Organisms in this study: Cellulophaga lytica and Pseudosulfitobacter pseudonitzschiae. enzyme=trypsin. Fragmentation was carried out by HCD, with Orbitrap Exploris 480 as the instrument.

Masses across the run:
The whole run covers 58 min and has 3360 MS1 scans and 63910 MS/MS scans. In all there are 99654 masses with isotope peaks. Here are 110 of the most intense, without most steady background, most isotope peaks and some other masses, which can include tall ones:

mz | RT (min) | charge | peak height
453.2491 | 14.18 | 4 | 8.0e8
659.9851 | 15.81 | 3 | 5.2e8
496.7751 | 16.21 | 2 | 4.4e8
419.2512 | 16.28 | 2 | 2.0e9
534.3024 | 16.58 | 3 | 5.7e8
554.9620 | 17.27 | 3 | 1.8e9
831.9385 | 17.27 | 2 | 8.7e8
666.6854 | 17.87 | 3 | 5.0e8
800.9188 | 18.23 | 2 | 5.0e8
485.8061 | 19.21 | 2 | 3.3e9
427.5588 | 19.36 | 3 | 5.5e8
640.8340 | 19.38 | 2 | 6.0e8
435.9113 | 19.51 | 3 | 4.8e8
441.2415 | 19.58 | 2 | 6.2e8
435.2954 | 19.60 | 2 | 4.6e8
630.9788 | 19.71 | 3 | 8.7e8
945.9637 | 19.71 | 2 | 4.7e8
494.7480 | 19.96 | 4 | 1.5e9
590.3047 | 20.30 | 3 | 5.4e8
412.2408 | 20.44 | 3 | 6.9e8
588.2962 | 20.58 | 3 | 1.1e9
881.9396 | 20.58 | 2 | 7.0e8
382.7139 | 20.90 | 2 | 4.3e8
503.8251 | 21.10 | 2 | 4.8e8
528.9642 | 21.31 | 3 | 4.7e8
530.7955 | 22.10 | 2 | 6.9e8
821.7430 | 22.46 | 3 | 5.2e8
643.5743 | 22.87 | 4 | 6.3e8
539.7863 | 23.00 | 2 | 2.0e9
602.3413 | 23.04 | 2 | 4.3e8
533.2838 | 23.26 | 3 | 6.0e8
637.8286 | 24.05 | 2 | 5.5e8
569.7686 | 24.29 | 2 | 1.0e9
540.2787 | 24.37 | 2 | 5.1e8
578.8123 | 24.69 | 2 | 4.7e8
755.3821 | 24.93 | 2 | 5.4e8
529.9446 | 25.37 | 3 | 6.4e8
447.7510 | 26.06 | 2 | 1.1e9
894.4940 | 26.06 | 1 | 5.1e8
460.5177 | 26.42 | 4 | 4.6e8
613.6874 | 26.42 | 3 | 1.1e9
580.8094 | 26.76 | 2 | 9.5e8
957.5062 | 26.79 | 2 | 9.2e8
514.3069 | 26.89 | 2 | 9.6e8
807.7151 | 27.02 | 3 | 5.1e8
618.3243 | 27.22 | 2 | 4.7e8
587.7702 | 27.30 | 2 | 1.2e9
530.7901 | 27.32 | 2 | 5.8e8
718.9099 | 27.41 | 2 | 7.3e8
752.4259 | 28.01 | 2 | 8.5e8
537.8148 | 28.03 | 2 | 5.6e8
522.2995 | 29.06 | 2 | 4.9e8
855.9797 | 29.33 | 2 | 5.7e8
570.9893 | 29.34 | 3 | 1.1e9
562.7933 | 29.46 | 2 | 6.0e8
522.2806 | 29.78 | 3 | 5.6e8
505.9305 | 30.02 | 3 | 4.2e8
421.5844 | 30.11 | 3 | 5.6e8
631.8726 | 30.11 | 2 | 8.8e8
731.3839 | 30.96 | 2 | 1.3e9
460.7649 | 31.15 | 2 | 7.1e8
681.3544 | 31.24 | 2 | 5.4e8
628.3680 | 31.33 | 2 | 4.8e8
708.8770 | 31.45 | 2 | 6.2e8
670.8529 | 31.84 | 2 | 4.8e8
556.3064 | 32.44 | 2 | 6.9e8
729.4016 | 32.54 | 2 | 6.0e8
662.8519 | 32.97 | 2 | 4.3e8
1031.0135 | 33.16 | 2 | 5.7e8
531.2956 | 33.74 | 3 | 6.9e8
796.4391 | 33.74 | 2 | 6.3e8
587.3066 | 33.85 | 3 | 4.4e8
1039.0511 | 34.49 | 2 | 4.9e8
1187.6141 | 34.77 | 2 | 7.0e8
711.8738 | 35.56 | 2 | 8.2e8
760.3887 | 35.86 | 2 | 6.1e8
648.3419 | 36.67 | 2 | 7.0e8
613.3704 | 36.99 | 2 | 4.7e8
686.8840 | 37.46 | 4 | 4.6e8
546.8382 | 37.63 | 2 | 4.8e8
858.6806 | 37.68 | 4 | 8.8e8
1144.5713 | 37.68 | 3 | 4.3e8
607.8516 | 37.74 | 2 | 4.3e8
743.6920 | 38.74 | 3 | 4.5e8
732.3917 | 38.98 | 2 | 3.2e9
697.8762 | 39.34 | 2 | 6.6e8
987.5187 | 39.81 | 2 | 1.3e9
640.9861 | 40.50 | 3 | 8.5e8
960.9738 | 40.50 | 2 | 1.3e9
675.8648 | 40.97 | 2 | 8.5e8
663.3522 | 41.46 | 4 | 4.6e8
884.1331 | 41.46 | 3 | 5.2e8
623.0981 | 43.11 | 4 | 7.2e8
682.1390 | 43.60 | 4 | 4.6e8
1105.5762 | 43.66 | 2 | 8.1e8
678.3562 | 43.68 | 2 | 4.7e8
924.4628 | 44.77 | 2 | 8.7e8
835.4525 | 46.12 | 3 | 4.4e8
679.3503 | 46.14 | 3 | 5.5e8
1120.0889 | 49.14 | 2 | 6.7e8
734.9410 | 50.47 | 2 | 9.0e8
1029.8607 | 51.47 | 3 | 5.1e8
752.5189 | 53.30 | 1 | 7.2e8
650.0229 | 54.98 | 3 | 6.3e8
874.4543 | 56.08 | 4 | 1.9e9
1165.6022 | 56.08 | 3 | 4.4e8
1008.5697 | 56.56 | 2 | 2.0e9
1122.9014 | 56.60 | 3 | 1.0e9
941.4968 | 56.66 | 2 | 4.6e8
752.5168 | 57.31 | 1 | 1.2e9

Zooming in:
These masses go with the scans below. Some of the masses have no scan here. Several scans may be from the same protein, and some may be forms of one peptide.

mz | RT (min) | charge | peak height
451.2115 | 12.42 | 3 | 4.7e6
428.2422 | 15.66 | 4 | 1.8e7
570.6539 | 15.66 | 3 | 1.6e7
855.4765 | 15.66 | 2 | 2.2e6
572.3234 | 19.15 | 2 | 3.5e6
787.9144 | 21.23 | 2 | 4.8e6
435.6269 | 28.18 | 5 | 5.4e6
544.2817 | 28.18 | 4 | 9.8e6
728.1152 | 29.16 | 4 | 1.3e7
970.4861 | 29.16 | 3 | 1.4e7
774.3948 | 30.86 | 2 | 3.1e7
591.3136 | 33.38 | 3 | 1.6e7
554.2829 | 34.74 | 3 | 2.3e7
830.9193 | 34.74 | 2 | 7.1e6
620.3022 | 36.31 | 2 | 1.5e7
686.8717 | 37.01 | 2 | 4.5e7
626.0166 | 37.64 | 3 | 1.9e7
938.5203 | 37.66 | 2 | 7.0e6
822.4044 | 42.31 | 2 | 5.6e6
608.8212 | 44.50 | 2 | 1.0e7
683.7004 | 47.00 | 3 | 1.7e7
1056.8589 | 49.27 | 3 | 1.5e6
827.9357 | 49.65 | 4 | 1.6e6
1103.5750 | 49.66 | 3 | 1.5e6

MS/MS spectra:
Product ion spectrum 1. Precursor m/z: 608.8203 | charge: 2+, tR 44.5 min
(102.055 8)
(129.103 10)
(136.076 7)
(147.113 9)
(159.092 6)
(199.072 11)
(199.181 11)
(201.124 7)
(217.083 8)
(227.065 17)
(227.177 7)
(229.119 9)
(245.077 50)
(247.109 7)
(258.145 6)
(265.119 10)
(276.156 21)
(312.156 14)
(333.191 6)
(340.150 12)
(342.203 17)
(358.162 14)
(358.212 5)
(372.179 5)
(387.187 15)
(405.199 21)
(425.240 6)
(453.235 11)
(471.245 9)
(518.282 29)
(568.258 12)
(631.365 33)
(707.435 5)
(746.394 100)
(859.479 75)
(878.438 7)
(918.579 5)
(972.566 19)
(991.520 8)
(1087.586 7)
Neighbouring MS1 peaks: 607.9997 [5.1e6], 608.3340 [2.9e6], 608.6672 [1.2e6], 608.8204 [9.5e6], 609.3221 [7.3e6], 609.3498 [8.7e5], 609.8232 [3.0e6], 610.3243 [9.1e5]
Ions assigned: 147.113 y1 +K; 276.156 y2 +E; 405.199 y3 +E; 518.282 y4 +L; 631.365 y5 +I; 746.394 y6 +D; 859.479 y7 +L; 972.566 y8 +I; 1087.586 y9 +D; 245.077 b2 +ED; 358.162 b3 +I; 471.245 b4 +L; 129.103 y1-H2O; 258.145 y2-H2O; 387.187 y3-H2O; 227.065 b2-H2O; 340.150 b3-H2O; 453.235 b4-H2O; 568.258 b5-H2O; 102.055 a1; 217.083 a2; 199.181 int IL-CO; 201.124 int DI-CO; 227.177 int IL; 229.119 int DI; 342.203 int DIL; 372.179 int LEE
Peptide: EDILDILEEK (99%)
From: Amidinotransferase (Celly_2178, F0RF24)

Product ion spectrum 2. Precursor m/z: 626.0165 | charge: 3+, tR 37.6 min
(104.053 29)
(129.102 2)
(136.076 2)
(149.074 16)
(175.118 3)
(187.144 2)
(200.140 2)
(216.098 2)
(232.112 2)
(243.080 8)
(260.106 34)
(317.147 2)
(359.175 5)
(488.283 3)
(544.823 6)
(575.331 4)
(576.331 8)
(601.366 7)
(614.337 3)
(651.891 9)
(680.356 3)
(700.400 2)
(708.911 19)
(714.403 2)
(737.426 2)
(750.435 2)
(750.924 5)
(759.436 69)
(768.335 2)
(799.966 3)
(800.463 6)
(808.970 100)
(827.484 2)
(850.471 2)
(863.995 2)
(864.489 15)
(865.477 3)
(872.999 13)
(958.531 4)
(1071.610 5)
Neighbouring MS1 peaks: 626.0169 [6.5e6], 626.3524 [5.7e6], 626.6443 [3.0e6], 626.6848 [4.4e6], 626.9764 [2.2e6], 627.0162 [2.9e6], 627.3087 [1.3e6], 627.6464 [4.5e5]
Ions assigned: 175.118 y1 +R; 575.331 y5; 488.283 y8^2+ +MIR; 544.823 y9^2+ +L; 601.366 y10^2+ +I; 651.891 y11^2+ +T; 708.911 y12^2+ +N; 759.436 y13^2+ +T; 808.970 y14^2+ +V; 872.999 y15^2+ +Q; 260.106 b2 +MQ; 359.175 b3 +V; 714.403 y6-NH3; 827.484 y7-NH3; 958.531 y8-NH3; 1071.610 y9-NH3; 700.400 y12-NH3^2+; 750.435 y13-H2O^2+; 750.924 y13-NH3^2+; 799.966 y14-H2O^2+; 800.463 y14-NH3^2+; 863.995 y15-H2O^2+; 864.489 y15-NH3^2+; 243.080 b2-NH3; 232.112 a2; 216.098 int TN; 317.147 int TNT; 104.053 M immonium
Peptide: MQVTNTILMIRPVGFR (99%)
From: Amidinotransferase (Celly_2178, F0RF24)

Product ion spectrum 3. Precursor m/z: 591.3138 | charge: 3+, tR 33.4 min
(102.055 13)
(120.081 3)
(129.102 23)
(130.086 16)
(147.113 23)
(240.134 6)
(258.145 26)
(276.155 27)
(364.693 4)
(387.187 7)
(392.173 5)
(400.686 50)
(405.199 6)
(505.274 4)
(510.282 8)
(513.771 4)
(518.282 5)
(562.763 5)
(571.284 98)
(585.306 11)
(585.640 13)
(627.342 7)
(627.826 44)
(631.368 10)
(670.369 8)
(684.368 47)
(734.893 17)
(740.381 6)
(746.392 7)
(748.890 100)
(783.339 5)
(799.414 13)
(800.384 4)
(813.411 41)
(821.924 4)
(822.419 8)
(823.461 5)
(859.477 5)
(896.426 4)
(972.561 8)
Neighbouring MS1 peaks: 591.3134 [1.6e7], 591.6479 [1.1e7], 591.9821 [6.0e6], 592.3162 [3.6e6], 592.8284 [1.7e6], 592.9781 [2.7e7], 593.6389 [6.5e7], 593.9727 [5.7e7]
Relative to scan 1, this peptide measures about 555.29 Da heavier. Shared peaks include that scan's y1, y2, y3, y4, y5, y6, y7 and y8.
Ions assigned: 147.113 y1 +K; 276.155 y2 +E; 405.199 y3 +E; 518.282 y4 +L; 631.368 y5 +I; 746.392 y6 +D; 859.477 y7 +L; 972.561 y8 +I; 510.282 y12^3+; 400.686 b6^2+; 513.771 b8^2+ +IL; 571.284 b9^2+ +D; 627.826 b10^2+ +I; 684.368 b11^2+ +L; 748.890 b12^2+ +E; 813.411 b13^2+ +E; 129.102 y1-H2O; 130.086 y1-NH3; 258.145 y2-H2O; 387.187 y3-H2O; 364.693 y6-H2O^2+; 783.339 b6-NH3; 392.173 b6-NH3^2+; 896.426 b7-NH3; 740.381 b12-NH3^2+; 585.306 precursor-H2O^3+; 585.640 precursor-NH3^3+; 102.055 E immonium
Peptide: NERREDILDILEEK (99%)
From: Amidinotransferase (Celly_2178, F0RF24)

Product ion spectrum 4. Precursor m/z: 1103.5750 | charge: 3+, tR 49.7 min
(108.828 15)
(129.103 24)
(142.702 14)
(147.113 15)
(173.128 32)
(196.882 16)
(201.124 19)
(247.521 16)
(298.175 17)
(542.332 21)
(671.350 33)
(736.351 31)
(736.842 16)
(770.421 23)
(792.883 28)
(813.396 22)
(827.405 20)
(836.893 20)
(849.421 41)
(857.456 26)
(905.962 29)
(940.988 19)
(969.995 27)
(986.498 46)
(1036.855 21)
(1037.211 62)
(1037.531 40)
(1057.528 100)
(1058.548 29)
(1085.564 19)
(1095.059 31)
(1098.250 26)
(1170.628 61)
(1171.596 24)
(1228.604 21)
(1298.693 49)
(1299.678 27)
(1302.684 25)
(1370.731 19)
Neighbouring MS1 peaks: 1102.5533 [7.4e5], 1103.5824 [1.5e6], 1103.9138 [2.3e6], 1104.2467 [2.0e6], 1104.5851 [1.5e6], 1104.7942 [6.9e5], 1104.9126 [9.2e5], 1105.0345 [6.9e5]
Ions assigned: 147.113 y1 +K; 671.350 y6; 770.421 y7 +V; 857.456 y8 +S; 986.498 y9 +E; 1057.528 y10 +A; 1170.628 y11 +L; 1298.693 y12 +Q; 201.124 b2 +SI; 298.175 b3 +P; 736.351 b13^2+; 129.103 y1-H2O; 827.405 b15-H2O^2+; 940.988 b17-NH3^2+; 173.128 a2
Peptide: SIPVC[+71.0371]IEAENKTDEALLLQLAESVSNSVHK (90%)
From: DUF2520 domain-containing protein (Celly_3150, F0RE12)

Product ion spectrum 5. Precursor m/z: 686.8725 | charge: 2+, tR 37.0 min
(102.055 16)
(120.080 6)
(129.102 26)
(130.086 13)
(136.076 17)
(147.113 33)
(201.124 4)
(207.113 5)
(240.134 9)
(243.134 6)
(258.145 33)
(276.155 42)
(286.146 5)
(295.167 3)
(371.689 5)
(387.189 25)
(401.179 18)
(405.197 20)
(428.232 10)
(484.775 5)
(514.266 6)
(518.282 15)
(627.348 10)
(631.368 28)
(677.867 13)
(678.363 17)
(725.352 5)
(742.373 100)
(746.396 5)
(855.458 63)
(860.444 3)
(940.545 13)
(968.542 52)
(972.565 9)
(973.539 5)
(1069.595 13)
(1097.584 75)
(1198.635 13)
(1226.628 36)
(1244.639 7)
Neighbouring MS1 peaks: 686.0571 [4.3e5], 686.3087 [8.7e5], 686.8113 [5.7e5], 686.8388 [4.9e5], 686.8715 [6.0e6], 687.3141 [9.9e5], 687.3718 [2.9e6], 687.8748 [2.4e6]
Compared with scan 1, this peptide measures about 156.10 Da heavier. Recurring here: scan 1's y1, y2, y3, y4, y5, y6 and y8. Moved by the same mass: scan 1's b2 to 401.179 (b3 here), b3 to 514.266 (b4 here), b4 to 627.348 (b5 here).
Ions assigned: 147.113 y1 +K; 276.155 y2 +E; 405.197 y3 +E; 518.282 y4 +L; 631.368 y5 +I; 746.396 y6 +D; 972.565 y8 +IL; 401.179 b3 +RED; 514.266 b4 +I; 627.348 b5 +L; 742.373 b6 +D; 371.689 b6^2+; 855.458 b7 +I; 428.232 b7^2+; 968.542 b8 +L; 484.775 b8^2+; 1097.584 b9 +E; 1226.628 b10 +E; 129.102 y1-H2O; 130.086 y1-NH3; 258.145 y2-H2O; 387.189 y3-H2O; 725.352 b6-NH3; 940.545 a8; 1069.595 a9; 1198.635 a10; 677.867 precursor-H2O^2+; 678.363 precursor-NH3^2+; 243.134 int LE; 102.055 E immonium
Peptide: REDILDILEEK (99%)
From: Amidinotransferase (Celly_2178, F0RF24)

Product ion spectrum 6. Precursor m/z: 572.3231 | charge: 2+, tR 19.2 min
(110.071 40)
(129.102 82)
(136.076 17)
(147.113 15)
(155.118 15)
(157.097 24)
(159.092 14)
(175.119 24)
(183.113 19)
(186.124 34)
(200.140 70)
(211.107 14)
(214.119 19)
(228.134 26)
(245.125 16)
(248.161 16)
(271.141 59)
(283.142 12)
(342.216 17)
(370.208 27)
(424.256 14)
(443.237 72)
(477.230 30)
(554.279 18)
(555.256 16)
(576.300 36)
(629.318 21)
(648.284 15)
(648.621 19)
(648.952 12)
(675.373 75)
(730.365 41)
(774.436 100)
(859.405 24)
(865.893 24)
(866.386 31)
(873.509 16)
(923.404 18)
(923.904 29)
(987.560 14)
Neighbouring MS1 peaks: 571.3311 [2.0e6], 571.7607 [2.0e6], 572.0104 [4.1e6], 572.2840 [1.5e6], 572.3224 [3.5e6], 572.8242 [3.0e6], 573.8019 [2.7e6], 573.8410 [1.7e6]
Ions assigned: 147.113 y1 +K; 248.161 y2 +T; 477.230 y4 +ND; 576.300 y5 +V; 675.373 y6 +V; 774.436 y7 +V; 873.509 y8 +V; 987.560 y9 +N; 157.097 b2 +GV; 271.141 b3 +N; 370.208 b4 +V; 129.102 a2; 342.216 a4; 186.124 int VN-CO; 214.119 int VN
Peptide: GVNVVVVNDTK (99%)
From: Amidinotransferase (Celly_2178, F0RF24)
Apparently also in the isolation window: NLNPDGNDREYHETWPNGR, charge 4, m/z 571.76; its peaks: 175.119 y1; 228.134 b2; 443.237 y4; 629.318 y5; 730.365 y6; 859.405 y7

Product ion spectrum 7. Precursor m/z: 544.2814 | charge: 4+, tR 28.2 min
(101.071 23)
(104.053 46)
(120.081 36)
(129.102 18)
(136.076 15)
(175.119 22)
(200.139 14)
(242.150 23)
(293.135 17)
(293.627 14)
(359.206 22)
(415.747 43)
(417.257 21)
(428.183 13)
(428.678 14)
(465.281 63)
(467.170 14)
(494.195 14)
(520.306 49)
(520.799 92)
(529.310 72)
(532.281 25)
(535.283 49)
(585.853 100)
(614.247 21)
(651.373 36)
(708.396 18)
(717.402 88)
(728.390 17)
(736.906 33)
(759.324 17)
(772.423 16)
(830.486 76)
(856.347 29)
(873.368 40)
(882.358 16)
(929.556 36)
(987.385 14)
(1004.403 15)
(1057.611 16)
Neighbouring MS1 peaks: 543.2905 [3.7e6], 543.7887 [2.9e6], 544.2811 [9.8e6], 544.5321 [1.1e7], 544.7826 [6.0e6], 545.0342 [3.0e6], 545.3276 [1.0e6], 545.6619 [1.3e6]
Ions assigned: 175.119 y1 +R; 417.257 y3 +NK; 532.281 y4 +D; 717.402 y6 +GK; 359.206 y6^2+; 830.486 y7 +L; 415.747 y7^2+; 929.556 y8 +V; 465.281 y8^2+; 1057.611 y9 +Q; 529.310 y9^2+; 585.853 y10^2+ +L; 651.373 y11^2+ +M; 708.396 y12^2+ +N; 736.906 y13^2+ +G; 772.423 y14^2+ +A; 759.324 b7; 873.368 b8 +N; 1004.403 b9 +M; 520.306 y9-H2O^2+; 520.799 y9-NH3^2+; 728.390 y13-NH3^2+; 467.170 b4-NH3; 856.347 b8-NH3; 428.183 b8-H2O^2+; 428.678 b8-NH3^2+; 987.385 b9-NH3; 494.195 b9-NH3^2+; 101.071 a1; 242.150 int LQ; 104.053 M immonium; 120.081 F immonium
Peptide: QMHSFAGNMLQVLGKDNKR (99%)
From: Amidinotransferase (Celly_2178, F0RF24)

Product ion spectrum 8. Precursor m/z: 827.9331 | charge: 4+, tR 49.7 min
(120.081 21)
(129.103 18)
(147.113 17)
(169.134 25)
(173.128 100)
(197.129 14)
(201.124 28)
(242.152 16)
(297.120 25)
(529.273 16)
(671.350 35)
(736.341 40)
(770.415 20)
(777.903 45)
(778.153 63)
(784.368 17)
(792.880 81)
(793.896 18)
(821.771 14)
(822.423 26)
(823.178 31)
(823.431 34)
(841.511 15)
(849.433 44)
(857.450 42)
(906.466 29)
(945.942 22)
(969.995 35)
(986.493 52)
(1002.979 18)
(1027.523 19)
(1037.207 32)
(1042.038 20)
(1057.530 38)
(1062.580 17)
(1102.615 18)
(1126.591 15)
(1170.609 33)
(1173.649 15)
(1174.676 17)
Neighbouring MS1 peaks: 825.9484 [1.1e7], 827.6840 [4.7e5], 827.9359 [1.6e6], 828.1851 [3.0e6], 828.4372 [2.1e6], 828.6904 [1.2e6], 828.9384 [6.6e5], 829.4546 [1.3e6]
Same neutral mass as scan 4, in a different charge state and at about the same time. The peaks in common include that scan's b2, y1, y6, y7, y8, y9, y10 and y11.
Ions assigned: 147.113 y1 +K; 671.350 y6; 770.415 y7 +V; 857.450 y8 +S; 986.493 y9 +E; 1057.530 y10 +A; 529.273 y10^2+; 1170.609 y11 +L; 777.903 y28^4+; 201.124 b2 +SI; 1126.591 b20^2+; 129.103 y1-H2O; 173.128 a2; 823.431 precursor-H2O^4+; 778.153 y28^4+ isotope
Peptide: SIPVC[+71.0371]IEAENKTDEALLLQLAESVSNSVHK (90%)
From: DUF2520 domain-containing protein (Celly_3150, F0RE12)

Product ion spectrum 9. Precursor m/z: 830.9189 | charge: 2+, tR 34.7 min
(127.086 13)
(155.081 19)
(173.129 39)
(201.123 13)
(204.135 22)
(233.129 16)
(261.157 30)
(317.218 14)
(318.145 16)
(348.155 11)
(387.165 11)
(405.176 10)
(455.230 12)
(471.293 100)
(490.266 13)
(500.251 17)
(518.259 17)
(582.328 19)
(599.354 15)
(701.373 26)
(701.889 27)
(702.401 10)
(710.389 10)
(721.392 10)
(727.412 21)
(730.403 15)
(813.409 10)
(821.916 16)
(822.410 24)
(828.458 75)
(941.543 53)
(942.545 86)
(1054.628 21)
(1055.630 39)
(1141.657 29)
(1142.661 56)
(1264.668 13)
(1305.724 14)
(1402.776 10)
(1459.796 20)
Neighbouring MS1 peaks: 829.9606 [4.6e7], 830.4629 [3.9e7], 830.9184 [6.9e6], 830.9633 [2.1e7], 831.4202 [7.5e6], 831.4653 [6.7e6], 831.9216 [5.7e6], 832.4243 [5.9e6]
Ions assigned: 204.135 y2 +GK; 317.218 y3 +L; 1264.668 y12; 701.373 y13^2+ +H; 821.916 precursor-H2O^2+; 822.410 precursor-NH3^2+
Peptide: QMHSFAGNMLQVLGK (90%)
From: Amidinotransferase (Celly_2178, F0RF24)
Apparently also in the isolation window: SIGPYSLITQQPLGGK, charge 2, m/z 829.96; its peaks: 201.123 b2; 261.157 y3; 471.293 y5; 518.259 b5; 599.354 y6; 727.412 y7; 828.458 y8; 941.543 y9; 1054.628 y10; 1141.657 y11

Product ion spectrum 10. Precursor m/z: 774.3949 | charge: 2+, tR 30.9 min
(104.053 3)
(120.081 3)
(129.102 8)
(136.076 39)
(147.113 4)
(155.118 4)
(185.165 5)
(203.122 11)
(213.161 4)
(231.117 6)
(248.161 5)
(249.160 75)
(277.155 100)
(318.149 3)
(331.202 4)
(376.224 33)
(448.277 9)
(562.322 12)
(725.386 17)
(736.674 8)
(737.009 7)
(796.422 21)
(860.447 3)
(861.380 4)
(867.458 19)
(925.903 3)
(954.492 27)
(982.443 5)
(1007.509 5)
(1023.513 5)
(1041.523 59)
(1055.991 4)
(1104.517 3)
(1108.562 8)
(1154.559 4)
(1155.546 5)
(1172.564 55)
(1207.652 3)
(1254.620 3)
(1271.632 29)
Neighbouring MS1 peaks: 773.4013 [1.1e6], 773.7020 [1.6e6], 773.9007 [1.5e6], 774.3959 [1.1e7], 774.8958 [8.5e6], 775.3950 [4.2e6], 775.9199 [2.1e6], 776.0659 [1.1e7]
Ions assigned: 147.113 y1 +K; 248.161 y2 +T; 448.277 y4 +SL; 562.322 y5 +N; 725.386 y6 +Y; 796.422 y7 +A; 867.458 y8 +A; 954.492 y9 +S; 1041.523 y10 +S; 1172.564 y11 +M; 1271.632 y12 +V; 277.155 b2 +YL; 376.224 b3 +V; 129.102 y1-H2O; 1023.513 y10-H2O; 1154.559 y11-H2O; 1155.546 y11-NH3; 249.160 a2; 185.165 int LV-CO; 203.122 int VM-CO; 213.161 int LV; 231.117 int VM; 318.149 int VMS; 104.053 M immonium; 136.076 Y immonium
Peptide: YLVMSSAAYNSLTK (99%)
From: Amidinotransferase (Celly_2178, F0RF24)

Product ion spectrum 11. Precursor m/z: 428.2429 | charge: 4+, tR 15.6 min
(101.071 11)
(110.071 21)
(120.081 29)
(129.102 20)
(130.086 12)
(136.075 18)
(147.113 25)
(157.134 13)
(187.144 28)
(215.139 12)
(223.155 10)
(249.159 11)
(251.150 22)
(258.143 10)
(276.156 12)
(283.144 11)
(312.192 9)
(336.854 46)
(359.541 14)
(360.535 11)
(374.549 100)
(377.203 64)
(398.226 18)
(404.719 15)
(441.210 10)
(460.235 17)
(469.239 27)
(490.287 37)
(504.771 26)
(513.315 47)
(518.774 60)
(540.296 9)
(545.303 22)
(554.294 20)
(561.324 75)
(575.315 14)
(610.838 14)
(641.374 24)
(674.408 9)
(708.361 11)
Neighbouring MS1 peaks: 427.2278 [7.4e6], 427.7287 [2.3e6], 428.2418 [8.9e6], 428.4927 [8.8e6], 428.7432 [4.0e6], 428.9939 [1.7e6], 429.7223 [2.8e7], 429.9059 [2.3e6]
Ions assigned: 147.113 y1 +K; 276.156 y2 +E; 377.203 y3 +T; 490.287 y4 +I; 561.324 y5 +A; 674.408 y6 +I; 251.150 b2 +HL; 404.719 b7^2+; 469.239 b8^2+ +E; 518.774 b9^2+ +V; 575.315 b10^2+ +I; 610.838 b11^2+ +A; 129.102 y1-H2O; 130.086 y1-NH3; 258.143 y2-H2O; 460.235 b8-H2O^2+; 223.155 a2; 187.144 int IT-CO; 215.139 int IT; 110.071 H immonium
Peptide: HLKEDGKEVIAITEK (99%)
From: Amidinotransferase (Celly_2178, F0RF24)

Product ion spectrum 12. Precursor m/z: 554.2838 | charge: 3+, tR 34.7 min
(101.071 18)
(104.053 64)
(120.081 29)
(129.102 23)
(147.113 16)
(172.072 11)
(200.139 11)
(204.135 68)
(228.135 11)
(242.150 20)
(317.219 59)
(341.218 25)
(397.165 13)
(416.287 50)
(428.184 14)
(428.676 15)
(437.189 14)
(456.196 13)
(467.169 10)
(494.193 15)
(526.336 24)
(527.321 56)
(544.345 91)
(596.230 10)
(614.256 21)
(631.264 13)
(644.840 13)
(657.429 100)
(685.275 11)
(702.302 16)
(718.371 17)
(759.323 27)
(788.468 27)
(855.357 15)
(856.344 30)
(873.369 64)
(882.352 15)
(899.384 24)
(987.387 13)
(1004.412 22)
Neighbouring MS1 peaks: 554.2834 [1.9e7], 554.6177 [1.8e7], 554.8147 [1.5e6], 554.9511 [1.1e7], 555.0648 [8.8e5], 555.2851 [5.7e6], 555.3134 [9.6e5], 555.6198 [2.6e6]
Relative to scan 7, this peptide measures about 513.27 Da lighter. Shared peaks include that scan's b7, b8 and b9. Moved by the same mass: that scan's y6 to 204.135 (y2 here), y7 to 317.219 (y3 here), y8 to 416.287 (y4 here), y9 to 544.345 (y5 here).
Ions assigned: 147.113 y1 +K; 204.135 y2 +G; 317.219 y3 +L; 416.287 y4 +V; 544.345 y5 +Q; 657.429 y6 +L; 788.468 y7 +M; 397.165 b3 +QMH; 631.264 b5 +SF; 702.302 b6 +A; 759.323 b7 +G; 873.369 b8 +N; 437.189 b8^2+; 1004.412 b9 +M; 129.102 y1-H2O; 527.321 y5-NH3; 467.169 b4-NH3; 685.275 b6-NH3; 855.357 b8-H2O; 856.344 b8-NH3; 428.184 b8-H2O^2+; 428.676 b8-NH3^2+; 987.387 b9-NH3; 494.193 b9-NH3^2+; 101.071 a1; 172.072 int GN; 200.139 int QV-CO; 228.135 int QV; 242.150 int LQ; 341.218 int LQV; 104.053 M immonium; 120.081 F immonium
Peptide: QMHSFAGNMLQVLGK (99%)
From: Amidinotransferase (Celly_2178, F0RF24)

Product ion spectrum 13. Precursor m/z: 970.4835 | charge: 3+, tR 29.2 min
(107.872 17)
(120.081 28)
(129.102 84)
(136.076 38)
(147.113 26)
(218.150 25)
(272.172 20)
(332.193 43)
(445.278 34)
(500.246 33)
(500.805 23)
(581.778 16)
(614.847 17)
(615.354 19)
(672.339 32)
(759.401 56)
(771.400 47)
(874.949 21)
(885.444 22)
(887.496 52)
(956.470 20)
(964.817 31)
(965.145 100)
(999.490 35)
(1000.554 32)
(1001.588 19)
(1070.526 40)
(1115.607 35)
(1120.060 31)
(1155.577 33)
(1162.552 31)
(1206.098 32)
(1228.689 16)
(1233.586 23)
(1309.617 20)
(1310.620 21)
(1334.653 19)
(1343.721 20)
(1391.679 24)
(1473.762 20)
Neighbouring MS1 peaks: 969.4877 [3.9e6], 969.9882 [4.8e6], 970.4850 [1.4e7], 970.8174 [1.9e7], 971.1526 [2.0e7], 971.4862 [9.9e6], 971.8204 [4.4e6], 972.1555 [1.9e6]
Ions assigned: 147.113 y1 +K; 218.150 y2 +A; 332.193 y3 +N; 445.278 y4 +I; 759.401 y7 +NAE; 887.496 y8 +K; 1115.607 y10 +DI; 1228.689 y11 +L; 614.847 y11^2+; 1343.721 y12 +D; 500.246 b4; 672.339 b6 +TA; 771.400 b7 +V; 885.444 b8 +N; 999.490 b9 +N; 1162.552 b10 +Y; 581.778 b10^2+; 1309.617 b11 +F; 129.102 y1-H2O; 120.081 F immonium; 136.076 Y immonium; 615.354 y11^2+ isotope; 1310.620 b11 isotope
Peptide: KNEQTAVNNYFQEDLDIKNAEINAK (99%)
From: Amidinotransferase (Celly_2178, F0RF24)

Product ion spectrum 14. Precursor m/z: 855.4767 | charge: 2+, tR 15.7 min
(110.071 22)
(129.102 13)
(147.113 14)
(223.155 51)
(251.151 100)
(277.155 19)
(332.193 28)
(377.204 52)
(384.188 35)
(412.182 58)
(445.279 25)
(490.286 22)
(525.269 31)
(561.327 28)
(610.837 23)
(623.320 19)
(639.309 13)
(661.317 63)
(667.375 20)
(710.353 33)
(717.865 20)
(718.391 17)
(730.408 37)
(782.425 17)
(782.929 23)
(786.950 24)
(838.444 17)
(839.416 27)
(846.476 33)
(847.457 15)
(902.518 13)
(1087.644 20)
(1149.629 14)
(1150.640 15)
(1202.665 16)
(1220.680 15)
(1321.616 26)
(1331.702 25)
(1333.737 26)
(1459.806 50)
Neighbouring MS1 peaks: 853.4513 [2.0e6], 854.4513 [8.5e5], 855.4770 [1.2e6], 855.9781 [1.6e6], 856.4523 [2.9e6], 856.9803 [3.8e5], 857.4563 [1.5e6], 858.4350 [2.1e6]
Same neutral mass as scan 11, in a different charge state and at about the same time. The peaks in common include scan 11's b2, b11^2+, y1, y3, y4 and y5.
Ions assigned: 147.113 y1 +K; 377.204 y3 +TE; 490.286 y4 +I; 561.327 y5 +A; 902.518 y8 +EVI; 1087.644 y10 +GK; 1202.665 y11 +D; 1331.702 y12 +E; 1459.806 y13 +K; 730.408 y13^2+; 786.950 y14^2+ +L; 251.151 b2 +HL; 623.320 b5 +KED; 1149.629 b10; 1220.680 b11 +A; 610.837 b11^2+; 1333.737 b12 +I; 667.375 b12^2+; 782.425 b14^2+ +TE; 129.102 y1-H2O; 223.155 a2; 846.476 precursor-H2O^2+; 110.071 H immonium; 782.929 b14^2+ isotope; 1150.640 b10 isotope
Peptide: HLKEDGKEVIAITEK (99%)
From: Amidinotransferase (Celly_2178, F0RF24)

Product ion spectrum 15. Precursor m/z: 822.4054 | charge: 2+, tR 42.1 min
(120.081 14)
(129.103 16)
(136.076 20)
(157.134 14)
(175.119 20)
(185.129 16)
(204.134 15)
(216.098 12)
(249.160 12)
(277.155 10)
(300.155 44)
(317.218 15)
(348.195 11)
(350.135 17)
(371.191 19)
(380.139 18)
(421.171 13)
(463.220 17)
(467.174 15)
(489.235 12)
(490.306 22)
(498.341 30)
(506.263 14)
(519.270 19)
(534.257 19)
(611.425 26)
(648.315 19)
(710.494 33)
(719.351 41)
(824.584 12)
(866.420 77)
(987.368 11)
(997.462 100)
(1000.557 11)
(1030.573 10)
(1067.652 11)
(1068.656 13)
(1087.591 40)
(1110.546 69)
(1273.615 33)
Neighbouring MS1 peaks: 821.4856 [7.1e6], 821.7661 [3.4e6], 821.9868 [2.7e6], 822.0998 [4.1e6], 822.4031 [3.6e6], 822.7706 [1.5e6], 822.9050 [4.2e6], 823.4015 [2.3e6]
Ions assigned: 204.134 y2 +GK; 317.218 y3 +L; 1030.573 y10; 380.139 b3 +Q(-nh3)MH; 467.174 b4 +S; 129.103 y1-H2O; 120.081 F immonium
Peptide: Q(-nh3)MHSFAGNMLQVLGK (35%)
From: Amidinotransferase (Celly_2178, F0RF24), if the peptide is right

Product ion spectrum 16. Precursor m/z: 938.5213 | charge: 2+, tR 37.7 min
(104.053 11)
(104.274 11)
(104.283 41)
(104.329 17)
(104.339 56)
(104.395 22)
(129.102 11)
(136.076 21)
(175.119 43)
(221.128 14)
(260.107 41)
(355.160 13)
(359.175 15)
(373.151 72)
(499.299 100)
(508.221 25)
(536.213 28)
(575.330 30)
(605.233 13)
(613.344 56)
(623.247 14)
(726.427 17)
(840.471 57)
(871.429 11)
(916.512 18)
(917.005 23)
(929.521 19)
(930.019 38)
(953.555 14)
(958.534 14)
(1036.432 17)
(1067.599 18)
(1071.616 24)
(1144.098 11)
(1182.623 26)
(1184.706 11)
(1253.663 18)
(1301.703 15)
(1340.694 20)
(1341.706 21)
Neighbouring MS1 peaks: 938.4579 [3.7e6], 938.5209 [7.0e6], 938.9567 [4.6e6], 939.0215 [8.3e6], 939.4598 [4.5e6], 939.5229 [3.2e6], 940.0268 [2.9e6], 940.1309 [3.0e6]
Same neutral mass as scan 2, in a different charge state and at about the same time. Shared peaks include that scan's b2, b3, y1 and y5.
Ions assigned: 175.119 y1 +R; 575.330 y5; 260.107 b2 +MQ; 359.175 b3 +V; 1301.703 b11; 958.534 y8-NH3; 1071.616 y9-NH3; 1184.706 y10-NH3; 929.521 precursor-H2O^2+; 104.053 M immonium; 930.019 precursor-H2O^2+ isotope
Peptide: MQVTNTILMIRPVGFR (90%)
From: Amidinotransferase (Celly_2178, F0RF24)

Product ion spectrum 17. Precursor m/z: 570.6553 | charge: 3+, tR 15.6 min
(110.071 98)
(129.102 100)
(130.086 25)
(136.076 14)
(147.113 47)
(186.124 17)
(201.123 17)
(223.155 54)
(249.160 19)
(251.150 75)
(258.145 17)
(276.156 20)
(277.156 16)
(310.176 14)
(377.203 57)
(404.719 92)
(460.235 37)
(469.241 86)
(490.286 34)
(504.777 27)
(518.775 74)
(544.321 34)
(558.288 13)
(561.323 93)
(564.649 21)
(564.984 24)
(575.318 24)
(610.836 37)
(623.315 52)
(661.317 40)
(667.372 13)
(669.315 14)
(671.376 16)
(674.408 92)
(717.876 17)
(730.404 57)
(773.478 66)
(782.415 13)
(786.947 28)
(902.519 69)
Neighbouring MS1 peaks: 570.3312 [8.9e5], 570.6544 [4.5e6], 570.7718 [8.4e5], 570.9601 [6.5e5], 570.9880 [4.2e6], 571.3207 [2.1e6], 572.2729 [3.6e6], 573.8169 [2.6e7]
The same neutral mass as scan 11, at another charge and at about the same time. Recurring here: scan 11's b10^2+, b11^2+, y1, y2, y3, y4, y5 and y6.
Ions assigned: 147.113 y1 +K; 276.156 y2 +E; 377.203 y3 +T; 490.286 y4 +I; 561.323 y5 +A; 674.408 y6 +I; 773.478 y7 +V; 902.519 y8 +E; 544.321 y10^2+ +GK; 730.404 y13^2+ +KED; 786.947 y14^2+ +L; 251.150 b2 +HL; 623.315 b5 +KED; 404.719 b7^2+ +GK; 469.241 b8^2+ +E; 518.775 b9^2+ +V; 575.318 b10^2+ +I; 610.836 b11^2+ +A; 667.372 b12^2+ +I; 782.415 b14^2+ +TE; 129.102 y1-H2O; 130.086 y1-NH3; 258.145 y2-H2O; 460.235 b8-H2O^2+; 223.155 a2; 564.649 precursor-H2O^3+; 186.124 int GK; 110.071 H immonium; 564.984 precursor-H2O^3+ isotope
Peptide: HLKEDGKEVIAITEK (99%)
From: Amidinotransferase (Celly_2178, F0RF24)

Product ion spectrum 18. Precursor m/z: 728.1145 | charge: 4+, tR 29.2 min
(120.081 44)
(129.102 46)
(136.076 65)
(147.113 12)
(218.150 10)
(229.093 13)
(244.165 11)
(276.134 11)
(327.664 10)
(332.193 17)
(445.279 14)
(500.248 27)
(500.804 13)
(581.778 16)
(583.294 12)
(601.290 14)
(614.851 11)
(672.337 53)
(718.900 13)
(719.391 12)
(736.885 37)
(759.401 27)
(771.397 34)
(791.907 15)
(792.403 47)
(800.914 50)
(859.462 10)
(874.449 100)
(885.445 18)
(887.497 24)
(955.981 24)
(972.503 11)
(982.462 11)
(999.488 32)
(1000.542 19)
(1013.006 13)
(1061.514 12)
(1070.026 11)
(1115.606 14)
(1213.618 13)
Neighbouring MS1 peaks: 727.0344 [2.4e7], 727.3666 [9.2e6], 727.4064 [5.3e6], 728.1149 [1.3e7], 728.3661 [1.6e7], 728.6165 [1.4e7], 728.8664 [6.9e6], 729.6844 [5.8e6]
The same neutral mass as scan 13, in a different charge state and at about the same time. Shared peaks include that scan's y1, y2, y3, y4, y7, y8, y10 and y11^2+.
Ions assigned: 147.113 y1 +K; 218.150 y2 +A; 332.193 y3 +N; 445.279 y4 +I; 759.401 y7 +NAE; 887.497 y8 +K; 1115.606 y10 +DI; 614.851 y11^2+ +L; 736.885 y13^2+ +ED; 800.914 y14^2+ +Q; 874.449 y15^2+ +F; 955.981 y16^2+ +Y; 1013.006 y17^2+ +N; 1070.026 y18^2+ +N; 500.248 b4; 601.290 b5 +T; 672.337 b6 +A; 771.397 b7 +V; 885.445 b8 +N; 999.488 b9 +N; 581.778 b10^2+ +Y; 129.102 y1-H2O; 791.907 y14-H2O^2+; 792.403 y14-NH3^2+; 1061.514 y18-NH3^2+; 327.664 b6-H2O^2+; 982.462 b9-NH3; 229.093 int NN; 276.134 int FQ; 120.081 F immonium; 136.076 Y immonium
Peptide: KNEQTAVNNYFQEDLDIKNAEINAK (99%)
From: Amidinotransferase (Celly_2178, F0RF24)

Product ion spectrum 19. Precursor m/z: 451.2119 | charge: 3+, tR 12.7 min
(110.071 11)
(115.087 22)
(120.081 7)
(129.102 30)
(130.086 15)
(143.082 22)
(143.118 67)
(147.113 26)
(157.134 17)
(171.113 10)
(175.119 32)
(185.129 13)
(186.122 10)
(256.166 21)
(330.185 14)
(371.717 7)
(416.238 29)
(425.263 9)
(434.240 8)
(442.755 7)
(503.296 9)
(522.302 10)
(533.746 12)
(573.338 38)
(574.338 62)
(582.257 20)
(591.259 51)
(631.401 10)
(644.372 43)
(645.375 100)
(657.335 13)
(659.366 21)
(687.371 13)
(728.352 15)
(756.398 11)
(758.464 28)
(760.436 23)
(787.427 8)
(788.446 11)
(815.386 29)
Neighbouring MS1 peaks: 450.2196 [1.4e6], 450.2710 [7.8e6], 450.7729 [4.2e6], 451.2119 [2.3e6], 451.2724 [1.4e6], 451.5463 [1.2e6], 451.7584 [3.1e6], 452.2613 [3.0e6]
Ions assigned: none made
Peptide: none found

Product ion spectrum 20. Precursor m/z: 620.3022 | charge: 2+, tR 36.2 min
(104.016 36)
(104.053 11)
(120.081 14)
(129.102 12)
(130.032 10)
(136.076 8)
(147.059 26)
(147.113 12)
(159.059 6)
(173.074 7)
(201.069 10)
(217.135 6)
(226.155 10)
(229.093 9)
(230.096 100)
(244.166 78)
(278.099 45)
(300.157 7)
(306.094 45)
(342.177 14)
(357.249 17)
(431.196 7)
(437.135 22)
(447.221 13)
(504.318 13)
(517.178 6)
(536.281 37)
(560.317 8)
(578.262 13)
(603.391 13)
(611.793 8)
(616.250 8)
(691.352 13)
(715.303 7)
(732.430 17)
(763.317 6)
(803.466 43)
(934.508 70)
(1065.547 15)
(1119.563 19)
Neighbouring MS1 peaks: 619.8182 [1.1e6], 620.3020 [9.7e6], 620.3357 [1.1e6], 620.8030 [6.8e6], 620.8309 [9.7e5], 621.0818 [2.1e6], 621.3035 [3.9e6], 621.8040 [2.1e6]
Ions assigned: 147.113 y1 +K; 244.166 y2 +P; 357.249 y3 +L; 504.318 y4 +F; 603.391 y5 +V; 732.430 y6 +E; 803.466 y7 +A; 934.508 y8 +M; 1065.547 y9 +M; 306.094 b2 +C[+71.0371]M; 437.135 b3 +M; 129.102 y1-H2O; 226.155 y2-H2O; 147.059 a1; 278.099 a2; 611.793 precursor-NH3^2+; 300.157 int AEV; 431.196 int MAEV; 447.221 int AEVF; 104.053 M immonium; 120.081 F immonium
Peptide: C[+71.0371]MMAEVFLPK (90%)
From: Amidinotransferase (Celly_2178, F0RF24)

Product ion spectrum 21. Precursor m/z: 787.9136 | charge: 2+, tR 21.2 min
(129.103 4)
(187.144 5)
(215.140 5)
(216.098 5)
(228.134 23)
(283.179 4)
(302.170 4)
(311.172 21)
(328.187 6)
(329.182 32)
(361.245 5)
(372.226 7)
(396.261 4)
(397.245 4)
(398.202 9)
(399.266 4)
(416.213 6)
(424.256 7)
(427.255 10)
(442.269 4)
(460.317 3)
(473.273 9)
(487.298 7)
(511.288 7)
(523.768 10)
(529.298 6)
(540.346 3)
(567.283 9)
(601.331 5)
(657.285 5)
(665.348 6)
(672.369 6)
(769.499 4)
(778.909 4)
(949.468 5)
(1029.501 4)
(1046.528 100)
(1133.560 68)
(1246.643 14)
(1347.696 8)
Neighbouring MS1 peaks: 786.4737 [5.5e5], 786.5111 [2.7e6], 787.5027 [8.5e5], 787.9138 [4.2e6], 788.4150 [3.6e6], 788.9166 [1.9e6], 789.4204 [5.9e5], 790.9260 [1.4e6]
Ions assigned: 372.226 y4; 473.273 y5 +T; 601.331 y6 +Q; 672.369 y7 +A; 949.468 y9 +YN; 1046.528 y10 +P; 523.768 y10^2+; 1133.560 y11 +S; 567.283 y11^2+; 1246.643 y12 +L; 1347.696 y13 +T; 228.134 b2 +LN; 329.182 b3 +T; 442.269 b4 +L; 529.298 b5 +S; 129.103 y1-H2O; 1029.501 y10-NH3; 665.348 y13-H2O^2+; 311.172 b3-H2O; 424.256 b4-H2O; 511.288 b5-H2O; 778.909 precursor-H2O^2+; 187.144 int TL-CO; 215.140 int TL; 216.098 int NT; 302.170 int TLS; 416.213 int NTLS
Peptide: LNTLSPYNAQTGPAK (99%)
From: DUF2520 domain-containing protein (Celly_3150, F0RE12)

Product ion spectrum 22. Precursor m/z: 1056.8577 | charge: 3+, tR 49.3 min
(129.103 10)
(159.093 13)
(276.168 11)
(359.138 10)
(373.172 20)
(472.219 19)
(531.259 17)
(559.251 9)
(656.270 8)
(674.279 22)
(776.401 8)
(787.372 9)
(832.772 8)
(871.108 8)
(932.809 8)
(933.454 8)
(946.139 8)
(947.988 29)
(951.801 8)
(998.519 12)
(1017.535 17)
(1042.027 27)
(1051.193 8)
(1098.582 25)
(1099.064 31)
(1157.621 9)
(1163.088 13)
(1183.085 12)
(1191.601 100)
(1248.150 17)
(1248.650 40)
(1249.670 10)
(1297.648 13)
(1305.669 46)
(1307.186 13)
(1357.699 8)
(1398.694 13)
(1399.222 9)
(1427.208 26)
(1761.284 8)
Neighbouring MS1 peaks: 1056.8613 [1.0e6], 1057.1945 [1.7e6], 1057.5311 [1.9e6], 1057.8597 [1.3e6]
Ions assigned: none made
Peptide: none found

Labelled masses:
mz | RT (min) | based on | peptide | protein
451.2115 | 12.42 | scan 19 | unknown | -
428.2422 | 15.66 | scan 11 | HLKEDGKEVIAITEK | Amidinotransferase (F0RF24)
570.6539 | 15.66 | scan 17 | HLKEDGKEVIAITEK | Amidinotransferase (F0RF24)
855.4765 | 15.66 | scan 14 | HLKEDGKEVIAITEK | Amidinotransferase (F0RF24)
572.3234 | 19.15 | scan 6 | GVNVVVVNDTK | Amidinotransferase (F0RF24)
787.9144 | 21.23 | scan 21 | LNTLSPYNAQTGPAK | DUF2520 domain-containing protein (F0RE12)
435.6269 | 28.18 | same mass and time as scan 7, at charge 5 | QMHSFAGNMLQVLGKDNKR | Amidinotransferase (F0RF24)
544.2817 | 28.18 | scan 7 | QMHSFAGNMLQVLGKDNKR | Amidinotransferase (F0RF24)
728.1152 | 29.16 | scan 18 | KNEQTAVNNYFQEDLDIKNAEINAK | Amidinotransferase (F0RF24)
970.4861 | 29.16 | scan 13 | KNEQTAVNNYFQEDLDIKNAEINAK | Amidinotransferase (F0RF24)
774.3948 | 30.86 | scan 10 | YLVMSSAAYNSLTK | Amidinotransferase (F0RF24)
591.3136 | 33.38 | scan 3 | NERREDILDILEEK | Amidinotransferase (F0RF24)
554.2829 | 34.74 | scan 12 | QMHSFAGNMLQVLGK | Amidinotransferase (F0RF24)
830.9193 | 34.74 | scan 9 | QMHSFAGNMLQVLGK | Amidinotransferase (F0RF24)
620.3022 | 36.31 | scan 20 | C[+71.0371]MMAEVFLPK | Amidinotransferase (F0RF24)
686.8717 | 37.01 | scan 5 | REDILDILEEK | Amidinotransferase (F0RF24)
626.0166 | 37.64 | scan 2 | MQVTNTILMIRPVGFR | Amidinotransferase (F0RF24)
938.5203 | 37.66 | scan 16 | MQVTNTILMIRPVGFR | Amidinotransferase (F0RF24)
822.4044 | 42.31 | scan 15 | Q(-nh3)MHSFAGNMLQVLGK (only a guess) | Amidinotransferase (F0RF24), if the peptide is right
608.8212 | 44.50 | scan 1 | EDILDILEEK | Amidinotransferase (F0RF24)
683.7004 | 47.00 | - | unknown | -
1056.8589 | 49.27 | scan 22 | unknown | -
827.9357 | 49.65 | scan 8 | SIPVC[+71.0371]IEAENKTDEALLLQLAESVSNSVHK | DUF2520 domain-containing protein (F0RE12)
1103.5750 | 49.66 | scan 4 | SIPVC[+71.0371]IEAENKTDEALLLQLAESVSNSVHK | DUF2520 domain-containing protein (F0RE12)

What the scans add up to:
- Scans 1, 2, 3, 5, 6, 7, 9, 10, 11, 12, 13, 14, 16, 17, 18 and 20: 11 peptides of Amidinotransferase (Celly_2178, F0RF24). These scans cover residues 1-41, 57-67, 101-114, 222-269 and 299-308 of its 310 residues. Scan 15 may belong here too.
- Scans 4, 8 and 21: 2 peptides of DUF2520 domain-containing protein (Celly_3150, F0RE12). These scans cover residues 121-150 and 202-216 of its 254 residues.